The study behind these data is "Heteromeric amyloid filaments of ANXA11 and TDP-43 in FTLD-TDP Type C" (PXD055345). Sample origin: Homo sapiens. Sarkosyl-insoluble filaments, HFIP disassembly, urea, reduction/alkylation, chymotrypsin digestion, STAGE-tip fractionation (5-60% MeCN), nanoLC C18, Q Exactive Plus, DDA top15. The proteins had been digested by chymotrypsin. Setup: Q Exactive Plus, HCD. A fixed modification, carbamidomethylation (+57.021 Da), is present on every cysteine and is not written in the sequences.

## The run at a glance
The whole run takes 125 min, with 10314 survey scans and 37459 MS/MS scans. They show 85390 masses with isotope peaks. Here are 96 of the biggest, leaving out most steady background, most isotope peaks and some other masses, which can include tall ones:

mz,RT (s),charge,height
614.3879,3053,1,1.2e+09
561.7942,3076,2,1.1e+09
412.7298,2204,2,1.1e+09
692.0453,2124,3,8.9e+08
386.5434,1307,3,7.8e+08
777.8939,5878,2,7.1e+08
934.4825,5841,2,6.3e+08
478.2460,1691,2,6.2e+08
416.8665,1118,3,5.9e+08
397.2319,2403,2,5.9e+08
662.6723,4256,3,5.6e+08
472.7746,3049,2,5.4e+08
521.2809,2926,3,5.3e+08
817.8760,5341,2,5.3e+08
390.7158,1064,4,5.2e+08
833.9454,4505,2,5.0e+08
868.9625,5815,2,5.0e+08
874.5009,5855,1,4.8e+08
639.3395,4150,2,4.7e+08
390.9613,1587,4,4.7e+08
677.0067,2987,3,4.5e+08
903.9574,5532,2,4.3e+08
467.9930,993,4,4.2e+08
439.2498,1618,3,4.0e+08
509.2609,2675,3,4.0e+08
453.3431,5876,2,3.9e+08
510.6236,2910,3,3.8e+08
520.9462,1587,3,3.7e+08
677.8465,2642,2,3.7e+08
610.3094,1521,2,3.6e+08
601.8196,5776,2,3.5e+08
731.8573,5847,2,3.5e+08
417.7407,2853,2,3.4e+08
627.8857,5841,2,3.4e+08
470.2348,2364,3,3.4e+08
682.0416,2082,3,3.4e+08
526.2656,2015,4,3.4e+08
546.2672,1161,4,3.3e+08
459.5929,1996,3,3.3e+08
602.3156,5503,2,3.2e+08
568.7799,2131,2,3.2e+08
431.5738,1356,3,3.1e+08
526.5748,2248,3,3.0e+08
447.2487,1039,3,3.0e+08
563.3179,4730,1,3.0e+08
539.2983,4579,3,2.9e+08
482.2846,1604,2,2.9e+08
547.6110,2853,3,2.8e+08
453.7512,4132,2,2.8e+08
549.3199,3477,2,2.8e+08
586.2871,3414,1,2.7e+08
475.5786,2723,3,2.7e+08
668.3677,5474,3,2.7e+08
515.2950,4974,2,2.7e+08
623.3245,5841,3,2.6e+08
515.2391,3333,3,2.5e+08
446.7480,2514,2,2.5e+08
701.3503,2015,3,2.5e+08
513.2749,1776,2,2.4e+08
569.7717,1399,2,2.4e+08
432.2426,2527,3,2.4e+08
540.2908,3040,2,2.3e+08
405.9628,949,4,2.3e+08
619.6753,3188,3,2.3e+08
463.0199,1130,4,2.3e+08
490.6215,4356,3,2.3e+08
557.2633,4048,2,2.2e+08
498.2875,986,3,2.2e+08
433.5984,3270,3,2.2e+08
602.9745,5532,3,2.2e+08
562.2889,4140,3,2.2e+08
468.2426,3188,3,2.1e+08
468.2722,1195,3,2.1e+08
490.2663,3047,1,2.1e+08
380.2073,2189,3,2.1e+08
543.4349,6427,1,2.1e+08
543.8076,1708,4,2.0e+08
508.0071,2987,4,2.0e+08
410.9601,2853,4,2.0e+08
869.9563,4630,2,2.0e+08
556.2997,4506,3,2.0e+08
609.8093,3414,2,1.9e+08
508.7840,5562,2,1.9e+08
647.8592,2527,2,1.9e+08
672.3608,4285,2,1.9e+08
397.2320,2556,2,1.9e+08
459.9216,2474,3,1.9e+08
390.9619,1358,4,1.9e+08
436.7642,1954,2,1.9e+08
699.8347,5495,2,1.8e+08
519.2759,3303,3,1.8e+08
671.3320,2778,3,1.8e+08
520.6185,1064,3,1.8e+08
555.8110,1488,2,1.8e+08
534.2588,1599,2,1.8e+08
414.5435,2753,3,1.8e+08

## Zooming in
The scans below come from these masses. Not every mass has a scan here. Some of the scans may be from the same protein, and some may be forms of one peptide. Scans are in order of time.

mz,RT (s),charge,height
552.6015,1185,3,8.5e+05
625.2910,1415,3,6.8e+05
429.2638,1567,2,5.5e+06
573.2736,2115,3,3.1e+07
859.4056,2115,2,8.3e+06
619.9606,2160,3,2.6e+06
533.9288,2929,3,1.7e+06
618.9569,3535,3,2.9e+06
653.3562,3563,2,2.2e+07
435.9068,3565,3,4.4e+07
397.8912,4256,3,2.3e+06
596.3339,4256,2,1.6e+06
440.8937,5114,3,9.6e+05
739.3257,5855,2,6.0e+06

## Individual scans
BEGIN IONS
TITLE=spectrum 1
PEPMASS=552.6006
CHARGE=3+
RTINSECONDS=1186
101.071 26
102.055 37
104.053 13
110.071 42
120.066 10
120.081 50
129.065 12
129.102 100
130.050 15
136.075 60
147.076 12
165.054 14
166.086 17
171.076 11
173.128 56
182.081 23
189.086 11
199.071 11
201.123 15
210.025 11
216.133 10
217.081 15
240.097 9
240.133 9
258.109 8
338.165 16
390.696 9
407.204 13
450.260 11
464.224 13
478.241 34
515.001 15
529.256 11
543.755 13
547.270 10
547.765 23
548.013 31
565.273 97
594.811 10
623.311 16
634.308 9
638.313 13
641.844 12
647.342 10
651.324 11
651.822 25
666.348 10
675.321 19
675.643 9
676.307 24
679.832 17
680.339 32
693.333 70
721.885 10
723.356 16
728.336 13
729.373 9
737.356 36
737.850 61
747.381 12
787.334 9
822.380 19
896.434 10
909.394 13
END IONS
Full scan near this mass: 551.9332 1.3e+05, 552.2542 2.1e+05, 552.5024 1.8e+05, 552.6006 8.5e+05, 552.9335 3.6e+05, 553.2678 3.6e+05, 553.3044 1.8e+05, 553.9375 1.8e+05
Peak labels:
120.066 y1 +T
407.204 y3 +RM
478.241 y4 +A
565.273 y5 +S
693.333 y6 +Q
822.380 y7 +E
909.394 y8 +S
728.336 y13(2+)
201.123 b2 +SL
747.381 b7
102.055 y1-18
547.270 y5-18
675.321 y6-18
676.307 y6-17
338.165 y6-18(2+)
729.373 b7-18
173.128 a2
101.071 imm. Q
104.053 imm. M
Proposed sequence: SLKESTTSEQSARMT
Reliability: 99%

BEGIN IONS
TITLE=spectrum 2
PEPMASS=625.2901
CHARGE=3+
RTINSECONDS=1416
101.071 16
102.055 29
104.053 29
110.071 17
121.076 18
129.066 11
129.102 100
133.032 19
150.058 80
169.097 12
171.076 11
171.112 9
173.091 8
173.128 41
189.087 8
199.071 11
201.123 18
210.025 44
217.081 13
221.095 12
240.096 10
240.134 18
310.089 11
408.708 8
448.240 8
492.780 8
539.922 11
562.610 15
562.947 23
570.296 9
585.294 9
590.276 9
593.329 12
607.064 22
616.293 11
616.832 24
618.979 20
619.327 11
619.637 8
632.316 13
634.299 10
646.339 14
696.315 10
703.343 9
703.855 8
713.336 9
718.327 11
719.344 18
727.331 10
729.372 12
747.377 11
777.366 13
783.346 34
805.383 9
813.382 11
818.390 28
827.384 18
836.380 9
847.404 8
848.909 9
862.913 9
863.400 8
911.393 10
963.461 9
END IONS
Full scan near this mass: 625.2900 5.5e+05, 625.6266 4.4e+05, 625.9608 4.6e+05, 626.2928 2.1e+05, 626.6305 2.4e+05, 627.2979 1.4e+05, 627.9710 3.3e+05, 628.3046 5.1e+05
Against scan 1, the neutral mass is about 218.07 Da heavier. Shared peaks include that scan's b2. Moved by the same mass: scan 1's y4 to 696.315 (y6 here), y5 to 783.346 (y7 here).
Peak labels:
150.058 y1 +M
221.095 y2 +A
696.315 y6
783.346 y7 +S
201.123 b2 +SL
646.339 b6
963.461 b9 +TSE
703.343 b13(2+)
827.384 b15(2+) +M[+15.9949]T
862.913 b16(2+) +A
632.316 y6-64
719.344 y7-64
847.404 y8-64
729.372 b7-18
408.708 b8-18(2+)
616.293 b12-18(2+)
818.390 b15-18(2+)
173.128 a2
101.071 imm. Q
102.055 imm. E
104.053 imm. M
Proposed sequence: SLKESTTSEQSARM[+15.9949]TAM
Reliability: 99%

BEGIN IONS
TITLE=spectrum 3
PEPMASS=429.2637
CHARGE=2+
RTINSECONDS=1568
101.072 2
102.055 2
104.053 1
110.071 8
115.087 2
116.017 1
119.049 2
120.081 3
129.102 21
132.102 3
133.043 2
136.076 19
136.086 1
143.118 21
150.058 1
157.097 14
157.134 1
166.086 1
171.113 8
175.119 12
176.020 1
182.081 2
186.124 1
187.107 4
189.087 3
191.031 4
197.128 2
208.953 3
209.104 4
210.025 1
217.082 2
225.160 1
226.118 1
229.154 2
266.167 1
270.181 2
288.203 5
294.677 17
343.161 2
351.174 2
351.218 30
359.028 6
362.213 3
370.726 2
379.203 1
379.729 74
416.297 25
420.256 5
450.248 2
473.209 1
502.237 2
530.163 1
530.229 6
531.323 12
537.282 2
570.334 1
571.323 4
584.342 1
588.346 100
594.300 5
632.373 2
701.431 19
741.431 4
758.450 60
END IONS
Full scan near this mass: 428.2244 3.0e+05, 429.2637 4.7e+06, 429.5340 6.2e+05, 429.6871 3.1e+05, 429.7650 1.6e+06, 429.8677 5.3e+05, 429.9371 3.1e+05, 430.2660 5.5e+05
Peak labels:
175.119 y1 +R
288.203 y2 +I
416.297 y3 +K
531.323 y4 +D
266.167 y4(2+)
588.346 y5 +G
294.677 y5(2+)
701.431 y6 +I
351.218 y6(2+)
758.450 y7 +G
379.729 y7(2+)
157.097 b2 +VG
270.181 b3 +I
571.323 y5-17
741.431 y7-17
370.726 y7-18(2+)
129.102 a2
420.256 prec-18(2+)
143.118 int(GI-28)
171.113 int(GI)
343.161 int(GIGD)
Proposed sequence: VGIGDKIR
Reliability: 99%

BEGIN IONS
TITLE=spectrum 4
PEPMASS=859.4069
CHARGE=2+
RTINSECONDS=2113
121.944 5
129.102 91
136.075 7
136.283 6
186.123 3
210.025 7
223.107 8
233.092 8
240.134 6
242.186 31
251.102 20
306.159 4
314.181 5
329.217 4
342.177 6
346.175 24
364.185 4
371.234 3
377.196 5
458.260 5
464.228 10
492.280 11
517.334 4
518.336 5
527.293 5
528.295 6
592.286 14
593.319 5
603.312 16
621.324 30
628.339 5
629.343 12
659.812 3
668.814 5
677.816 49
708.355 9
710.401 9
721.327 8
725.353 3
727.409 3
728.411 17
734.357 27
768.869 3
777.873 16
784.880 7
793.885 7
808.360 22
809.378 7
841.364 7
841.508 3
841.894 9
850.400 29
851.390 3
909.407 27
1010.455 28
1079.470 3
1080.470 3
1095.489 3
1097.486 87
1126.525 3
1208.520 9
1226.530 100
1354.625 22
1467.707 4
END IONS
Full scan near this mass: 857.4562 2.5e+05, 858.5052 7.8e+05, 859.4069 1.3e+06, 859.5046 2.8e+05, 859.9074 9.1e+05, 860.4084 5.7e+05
Peak labels:
306.159 y2 +RM
377.196 y3 +A
464.228 y4 +S
592.286 y5 +Q
721.327 y6 +E
808.360 y7 +S
909.407 y8 +T
1010.455 y9 +T
1097.486 y10 +S
1226.530 y11 +E
1354.625 y12 +K
677.816 y12(2+)
1467.707 y13 +L
734.357 y13(2+)
777.873 y14(2+) +S
251.102 b2 +YS
364.185 b3 +L
492.280 b4 +K
621.324 b5 +E
708.355 b6 +S
1126.525 b10
784.880 b14(2+)
1079.470 y10-18
1080.470 y10-17
1208.520 y11-18
668.814 y12-18(2+)
725.353 y13-18(2+)
768.869 y14-18(2+)
233.092 b2-18
346.175 b3-18
603.312 b5-18
223.107 a2
850.400 prec-18(2+)
242.186 int(LK)
329.217 int(SLK)
458.260 int(SLKE)
136.075 imm. Y
Proposed sequence: YSLKESTTSEQSARM
Reliability: 99%

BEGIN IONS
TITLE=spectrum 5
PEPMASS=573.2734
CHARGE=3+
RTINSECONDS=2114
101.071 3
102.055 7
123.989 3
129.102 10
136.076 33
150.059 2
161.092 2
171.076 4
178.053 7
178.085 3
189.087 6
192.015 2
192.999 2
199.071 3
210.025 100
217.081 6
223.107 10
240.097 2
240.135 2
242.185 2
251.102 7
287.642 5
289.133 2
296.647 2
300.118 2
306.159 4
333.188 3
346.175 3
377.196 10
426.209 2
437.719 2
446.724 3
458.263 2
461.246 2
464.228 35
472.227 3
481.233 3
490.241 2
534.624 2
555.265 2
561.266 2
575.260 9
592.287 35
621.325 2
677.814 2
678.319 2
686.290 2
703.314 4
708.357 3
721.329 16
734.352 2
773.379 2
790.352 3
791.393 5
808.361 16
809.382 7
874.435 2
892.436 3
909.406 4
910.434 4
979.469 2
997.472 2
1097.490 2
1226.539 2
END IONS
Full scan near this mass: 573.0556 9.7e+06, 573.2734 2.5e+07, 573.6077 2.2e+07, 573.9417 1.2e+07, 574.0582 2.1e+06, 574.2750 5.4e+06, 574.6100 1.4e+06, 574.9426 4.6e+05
The same neutral mass as scan 4, at another charge and at about the same time. Shared peaks include scan 4's y5, y6, y7, y8, y10, y11, y12(2+) and y13(2+).
Peak labels:
150.059 y1 +M
306.159 y2 +R
377.196 y3 +A
464.228 y4 +S
592.287 y5 +Q
296.647 y5(2+)
721.329 y6 +E
808.361 y7 +S
909.406 y8 +T
1097.490 y10 +ST
1226.539 y11 +E
677.814 y12(2+) +K
734.352 y13(2+) +L
251.102 b2 +YS
621.325 b5 +LKE
708.357 b6 +S
997.472 b9 +TTS
289.133 y2-17
575.260 y5-17
287.642 y5-18(2+)
703.314 y6-18
790.352 y7-18
346.175 b3-18
791.393 b7-18
892.436 b8-18
446.724 b8-18(2+)
979.469 b9-18
490.241 b9-18(2+)
223.107 a2
161.092 int(ST-28)
171.076 int(ST-18)
189.087 int(ST)
199.071 int(ES-18)
217.081 int(ES)
242.185 int(LK)
458.263 int(SLKE)
101.071 imm. Q
102.055 imm. E
136.076 imm. Y
678.319 y12(2+) isotope
Proposed sequence: YSLKESTTSEQSARM
Reliability: 99%

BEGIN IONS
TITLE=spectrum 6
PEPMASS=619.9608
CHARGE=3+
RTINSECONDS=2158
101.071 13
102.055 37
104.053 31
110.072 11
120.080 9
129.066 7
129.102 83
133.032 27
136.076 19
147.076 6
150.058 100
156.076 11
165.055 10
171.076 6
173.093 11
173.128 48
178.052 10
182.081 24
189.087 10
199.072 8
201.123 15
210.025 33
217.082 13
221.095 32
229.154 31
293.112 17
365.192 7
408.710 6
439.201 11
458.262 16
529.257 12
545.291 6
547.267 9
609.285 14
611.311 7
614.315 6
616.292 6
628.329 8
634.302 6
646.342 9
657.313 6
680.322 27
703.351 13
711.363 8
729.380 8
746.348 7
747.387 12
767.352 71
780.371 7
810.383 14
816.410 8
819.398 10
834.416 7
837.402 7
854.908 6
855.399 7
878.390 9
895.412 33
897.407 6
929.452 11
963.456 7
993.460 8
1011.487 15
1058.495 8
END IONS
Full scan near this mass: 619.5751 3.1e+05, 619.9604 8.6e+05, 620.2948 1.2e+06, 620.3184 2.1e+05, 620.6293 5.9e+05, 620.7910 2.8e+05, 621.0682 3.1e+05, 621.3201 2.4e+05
Relative to scan 2, the neutral mass is about 15.99 Da lighter. Recurring here: scan 2's b2, b6, b9, b13(2+), y1 and y2. Moved by the same mass, divided by the ion's charge: scan 2's b15(2+) to 819.398, b16(2+) to 854.908, y6 to 680.322, y7 to 767.352.
Peak labels:
150.058 y1 +M
221.095 y2 +A
609.285 y5 +RMT
680.322 y6 +A
767.352 y7 +S
895.412 y8 +Q
201.123 b2 +SL
458.262 b4 +KE
545.291 b5 +S
646.342 b6 +T
747.387 b7 +T
834.416 b8 +S
963.456 b9 +E
703.351 b13(2+)
819.398 b15(2+) +MT
854.908 b16(2+) +A
878.390 y8-17
439.201 y8-18(2+)
628.329 b6-18
729.380 b7-18
365.192 b7-18(2+)
816.410 b8-18
408.710 b8-18(2+)
616.292 b12-18(2+)
810.383 b15-18(2+)
173.128 a2
171.076 int(ST-18)
173.093 int(TA)
189.087 int(ST)
199.072 int(ES-18)
217.082 int(ES)
101.071 imm. Q
102.055 imm. E
104.053 imm. M
Proposed sequence: SLKESTTSEQSARMTAM
Reliability: 99%

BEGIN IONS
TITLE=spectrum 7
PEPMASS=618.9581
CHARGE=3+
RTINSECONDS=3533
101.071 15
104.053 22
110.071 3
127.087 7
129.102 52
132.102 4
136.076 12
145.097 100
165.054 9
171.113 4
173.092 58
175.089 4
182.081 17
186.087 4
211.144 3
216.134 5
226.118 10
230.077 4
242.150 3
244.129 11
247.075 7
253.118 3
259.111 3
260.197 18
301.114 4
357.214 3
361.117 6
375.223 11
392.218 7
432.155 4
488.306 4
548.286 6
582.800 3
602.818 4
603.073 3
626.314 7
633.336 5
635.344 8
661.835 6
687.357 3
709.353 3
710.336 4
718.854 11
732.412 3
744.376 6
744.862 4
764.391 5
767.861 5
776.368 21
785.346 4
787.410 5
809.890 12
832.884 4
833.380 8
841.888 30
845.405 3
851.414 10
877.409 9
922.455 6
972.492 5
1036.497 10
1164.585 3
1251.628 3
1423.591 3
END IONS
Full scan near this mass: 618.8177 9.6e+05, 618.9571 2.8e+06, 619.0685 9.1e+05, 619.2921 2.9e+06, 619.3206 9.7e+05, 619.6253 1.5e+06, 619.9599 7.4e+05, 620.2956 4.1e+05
Peak labels:
132.102 y1 +L
260.197 y2 +K
375.223 y3 +D
488.306 y4 +I
635.344 y5 +M[+15.9949]
764.391 y6 +E
851.414 y7 +S
922.455 y8 +A
1036.497 y9 +N
1164.585 y10 +K
582.800 y10(2+)
1251.628 y11 +S
626.314 y11(2+)
661.835 y12(2+) +A
718.854 y13(2+) +N
776.368 y14(2+) +D
841.888 y15(2+) +M
877.409 y16(2+) +A
173.092 b2 +TA
357.214 y3-18
972.492 y9-64
710.336 y13-17(2+)
767.861 y14-17(2+)
809.890 y15-64(2+)
832.884 y15-18(2+)
833.380 y15-17(2+)
845.405 y16-64(2+)
145.097 a2
186.087 int(NA)
216.134 int(SK)
230.077 int(DN)
244.129 int(DK)
247.075 int(MD)
301.114 int(DNA)
361.117 int(MDN)
432.155 int(AMDN)
104.053 imm. M
Proposed sequence: TAMDNASKNASEM[+15.9949]IDKL
Reliability: 99%

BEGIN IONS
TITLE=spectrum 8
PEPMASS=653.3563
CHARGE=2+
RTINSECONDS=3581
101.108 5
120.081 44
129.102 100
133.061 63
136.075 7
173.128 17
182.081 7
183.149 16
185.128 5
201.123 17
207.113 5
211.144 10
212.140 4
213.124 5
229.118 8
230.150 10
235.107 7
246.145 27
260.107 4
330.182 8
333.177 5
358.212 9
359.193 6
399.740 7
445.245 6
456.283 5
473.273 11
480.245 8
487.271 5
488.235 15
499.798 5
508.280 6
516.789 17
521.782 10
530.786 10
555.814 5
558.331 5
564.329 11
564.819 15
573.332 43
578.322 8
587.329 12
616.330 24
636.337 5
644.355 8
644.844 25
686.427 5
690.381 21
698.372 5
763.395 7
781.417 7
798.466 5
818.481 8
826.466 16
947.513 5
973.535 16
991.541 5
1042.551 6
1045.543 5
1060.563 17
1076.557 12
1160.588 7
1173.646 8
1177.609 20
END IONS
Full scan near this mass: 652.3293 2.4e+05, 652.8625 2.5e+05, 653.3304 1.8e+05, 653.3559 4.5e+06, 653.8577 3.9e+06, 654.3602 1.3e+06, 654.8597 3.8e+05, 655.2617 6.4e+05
Peak labels:
133.061 y1 +N
246.145 y2 +L
333.177 y3 +S
480.245 y4 +F
690.381 y6 +PI
818.481 y7 +K
947.513 y8 +E
1076.557 y9 +E
1177.609 y10 +T
230.150 b2 +KT
359.193 b3 +E
488.235 b4 +E
616.330 b5 +K
826.466 b7 +PI
973.535 b8 +F
487.271 b8(2+)
1060.563 b9 +S
530.786 b9(2+)
1173.646 b10 +L
587.329 b10(2+)
229.118 y2-17
1160.588 y10-17
212.140 b2-18
213.124 b2-17
1042.551 b9-18
521.782 b9-18(2+)
578.322 b10-18(2+)
101.108 a1
798.466 a7
644.355 prec-18(2+)
644.844 prec-17(2+)
173.128 int(SL-28)
183.149 int(PI-28)
201.123 int(SL)
207.113 int(FS-28)
211.144 int(PI)
235.107 int(FS)
358.212 int(PIF)
445.245 int(PIFS)
558.331 int(PIFSL)
120.081 imm. F
Proposed sequence: KTEEKPIFSLN
Reliability: 99%

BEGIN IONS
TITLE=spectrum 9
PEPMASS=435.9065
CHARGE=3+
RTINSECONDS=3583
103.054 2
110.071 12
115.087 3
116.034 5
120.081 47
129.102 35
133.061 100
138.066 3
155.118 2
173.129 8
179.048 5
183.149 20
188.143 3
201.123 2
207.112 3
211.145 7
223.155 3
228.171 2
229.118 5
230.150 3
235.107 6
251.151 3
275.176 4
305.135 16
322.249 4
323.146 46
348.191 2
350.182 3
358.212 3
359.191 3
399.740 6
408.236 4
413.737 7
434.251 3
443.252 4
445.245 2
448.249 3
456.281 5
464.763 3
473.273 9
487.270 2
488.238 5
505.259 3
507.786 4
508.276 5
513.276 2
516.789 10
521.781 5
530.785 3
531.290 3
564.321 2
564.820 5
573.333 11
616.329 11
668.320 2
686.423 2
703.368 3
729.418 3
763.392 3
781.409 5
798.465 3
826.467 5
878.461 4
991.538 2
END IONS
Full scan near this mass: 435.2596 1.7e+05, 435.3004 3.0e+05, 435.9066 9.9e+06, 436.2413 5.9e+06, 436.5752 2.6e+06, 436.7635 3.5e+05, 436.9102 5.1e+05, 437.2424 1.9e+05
The same neutral mass as scan 8, in a different charge state and at about the same time. Recurring here: scan 8's b2, b3, b4, b5, b7, b8(2+), b9(2+) and y1.
Peak labels:
133.061 y1 +N
230.150 b2 +KT
359.191 b3 +E
488.238 b4 +E
616.329 b5 +K
826.467 b7 +PI
413.737 b7(2+)
487.270 b8(2+) +F
530.785 b9(2+) +S
116.034 y1-17
229.118 y2-17
348.191 b6-18(2+)
521.781 b9-18(2+)
798.465 a7
358.212 int(PIF)
445.245 int(PIFS)
120.081 imm. F
531.290 b9(2+) isotope
Proposed sequence: KTEEKPIFSLN
Reliability: 99%

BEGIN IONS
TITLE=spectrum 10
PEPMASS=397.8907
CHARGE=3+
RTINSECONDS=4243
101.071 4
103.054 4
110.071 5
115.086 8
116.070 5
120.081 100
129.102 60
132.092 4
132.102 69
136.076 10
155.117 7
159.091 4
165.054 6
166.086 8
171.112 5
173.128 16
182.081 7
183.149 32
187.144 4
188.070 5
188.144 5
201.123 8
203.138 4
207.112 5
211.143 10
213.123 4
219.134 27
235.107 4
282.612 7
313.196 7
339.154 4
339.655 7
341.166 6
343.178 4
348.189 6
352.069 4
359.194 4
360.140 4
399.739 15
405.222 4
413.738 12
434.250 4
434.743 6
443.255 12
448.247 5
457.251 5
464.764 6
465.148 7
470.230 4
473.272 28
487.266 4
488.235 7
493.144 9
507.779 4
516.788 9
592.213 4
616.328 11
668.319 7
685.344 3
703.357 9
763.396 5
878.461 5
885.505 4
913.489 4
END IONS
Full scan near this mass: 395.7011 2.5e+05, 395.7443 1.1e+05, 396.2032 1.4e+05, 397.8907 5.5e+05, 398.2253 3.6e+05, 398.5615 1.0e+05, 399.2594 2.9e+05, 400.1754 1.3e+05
Compared with scan 9, the neutral mass is about 114.05 Da lighter. Recurring here: that scan's b3, b4, b5, b7(2+) and b8(2+).
Peak labels:
132.102 y1 +L
219.134 y2 +S
359.194 b3 +KTE
488.235 b4 +E
616.328 b5 +K
413.738 b7(2+) +PI
487.266 b8(2+) +F
201.123 y2-18
348.189 y3-18
213.123 b2-17
470.230 b4-18
405.222 b7-17(2+)
360.140 int(TEE)
120.081 imm. F
Proposed sequence: KTEEKPIFSL
Reliability: 99%

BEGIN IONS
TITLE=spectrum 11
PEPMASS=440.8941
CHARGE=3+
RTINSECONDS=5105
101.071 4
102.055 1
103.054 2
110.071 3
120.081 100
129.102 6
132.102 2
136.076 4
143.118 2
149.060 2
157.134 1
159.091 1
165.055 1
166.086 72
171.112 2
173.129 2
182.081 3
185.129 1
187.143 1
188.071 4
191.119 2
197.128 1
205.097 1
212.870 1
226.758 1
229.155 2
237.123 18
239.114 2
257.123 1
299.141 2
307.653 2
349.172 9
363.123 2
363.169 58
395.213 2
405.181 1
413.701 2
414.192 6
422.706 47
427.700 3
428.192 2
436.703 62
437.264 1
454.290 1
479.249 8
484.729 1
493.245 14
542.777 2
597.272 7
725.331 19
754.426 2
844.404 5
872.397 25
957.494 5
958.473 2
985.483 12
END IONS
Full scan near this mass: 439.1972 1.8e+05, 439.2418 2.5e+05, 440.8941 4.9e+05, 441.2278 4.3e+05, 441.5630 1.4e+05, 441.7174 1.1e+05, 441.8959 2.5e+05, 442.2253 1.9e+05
Peak labels:
166.086 y1 +F
237.123 y2 +A
395.213 b3 +RTH
597.272 b5 +SD
299.141 b5(2+)
725.331 b6 +Q
363.169 b6(2+)
872.397 b7 +F
436.703 b7(2+)
985.483 b8 +L
493.245 b8(2+)
542.777 b9(2+) +V
427.700 b7-18(2+)
428.192 b7-17(2+)
484.729 b8-17(2+)
844.404 a7
957.494 a8
143.118 int(VA-28)
171.112 int(VA)
239.114 int(TH)
101.071 imm. Q
110.071 imm. H
120.081 imm. F
Proposed sequence: RTHSDQFLVAF
Reliability: 99%

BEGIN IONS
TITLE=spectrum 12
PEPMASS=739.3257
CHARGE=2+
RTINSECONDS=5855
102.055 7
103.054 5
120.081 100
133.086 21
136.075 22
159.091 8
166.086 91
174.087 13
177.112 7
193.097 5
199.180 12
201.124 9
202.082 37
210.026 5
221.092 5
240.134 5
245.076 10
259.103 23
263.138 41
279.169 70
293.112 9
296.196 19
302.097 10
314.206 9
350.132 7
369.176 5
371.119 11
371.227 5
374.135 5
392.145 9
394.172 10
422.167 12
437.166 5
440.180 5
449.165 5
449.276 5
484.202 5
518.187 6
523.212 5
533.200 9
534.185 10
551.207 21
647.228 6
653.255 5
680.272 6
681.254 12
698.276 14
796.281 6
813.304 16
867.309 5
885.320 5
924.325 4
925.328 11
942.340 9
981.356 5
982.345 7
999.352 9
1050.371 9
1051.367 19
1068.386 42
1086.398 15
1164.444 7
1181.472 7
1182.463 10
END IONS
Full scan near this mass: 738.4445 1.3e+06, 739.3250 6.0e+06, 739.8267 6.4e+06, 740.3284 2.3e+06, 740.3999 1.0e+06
Peak labels:
166.086 y1 +F
279.169 y2 +I
202.082 b2 +NS
259.103 b3 +G
422.167 b4 +Y
551.207 b5 +E
698.276 b6 +F
813.304 b7 +D
942.340 b8 +E
1086.398 b10 +GS
533.200 b5-18
534.185 b5-17
680.272 b6-18
681.254 b6-17
796.281 b7-17
981.356 b9-18
982.345 b9-17
1068.386 b10-18
1181.472 b11-18
1182.463 b11-17
174.087 a2
394.172 a4
523.212 a5
193.097 int(GY-28)
201.124 int(SI)
221.092 int(GY)
245.076 int(DE)
293.112 int(YE)
296.196 int(SII-18)
302.097 int(DEG)
314.206 int(SII)
350.132 int(GYE)
371.227 int(GSII)
374.135 int(EFD-18)
392.145 int(EFD)
437.166 int(SGYE)
440.180 int(YEF)
449.165 int(FDEG)
102.055 imm. E
120.081 imm. F
136.075 imm. Y
Proposed sequence: NSGYEFDEGSIIF
Reliability: 99%

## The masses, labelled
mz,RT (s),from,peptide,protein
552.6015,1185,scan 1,SLKESTTSEQSARMT,ATP5F1C
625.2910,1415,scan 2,SLKESTTSEQSARM[+15.9949]TAM,ATP5F1C
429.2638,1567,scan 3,VGIGDKIR,ATP5F1C
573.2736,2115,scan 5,YSLKESTTSEQSARM,ATP5F1C
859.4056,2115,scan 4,YSLKESTTSEQSARM,ATP5F1C
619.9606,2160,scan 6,SLKESTTSEQSARMTAM,ATP5F1C
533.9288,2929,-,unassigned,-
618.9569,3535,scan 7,TAMDNASKNASEM[+15.9949]IDKL,ATP5F1C
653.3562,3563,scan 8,KTEEKPIFSLN,ATP5F1C
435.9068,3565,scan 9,KTEEKPIFSLN,ATP5F1C
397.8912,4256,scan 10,KTEEKPIFSL,ATP5F1C
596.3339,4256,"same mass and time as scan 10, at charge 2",KTEEKPIFSL,ATP5F1C
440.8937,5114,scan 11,RTHSDQFLVAF,ATP5F1C
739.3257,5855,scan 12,NSGYEFDEGSIIF,ATP5F1C

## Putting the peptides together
- Scans 1, 2, 3, 4, 5, 6, 7, 8, 9, 10, 11 and 12: 9 peptides of ATP synthase F(1) complex subunit gamma, mitochondrial (ATP5F1C, P36542). These scans cover residues 131-138, 143-153, 175-187, 197-207 and 240-271 of its 298 residues.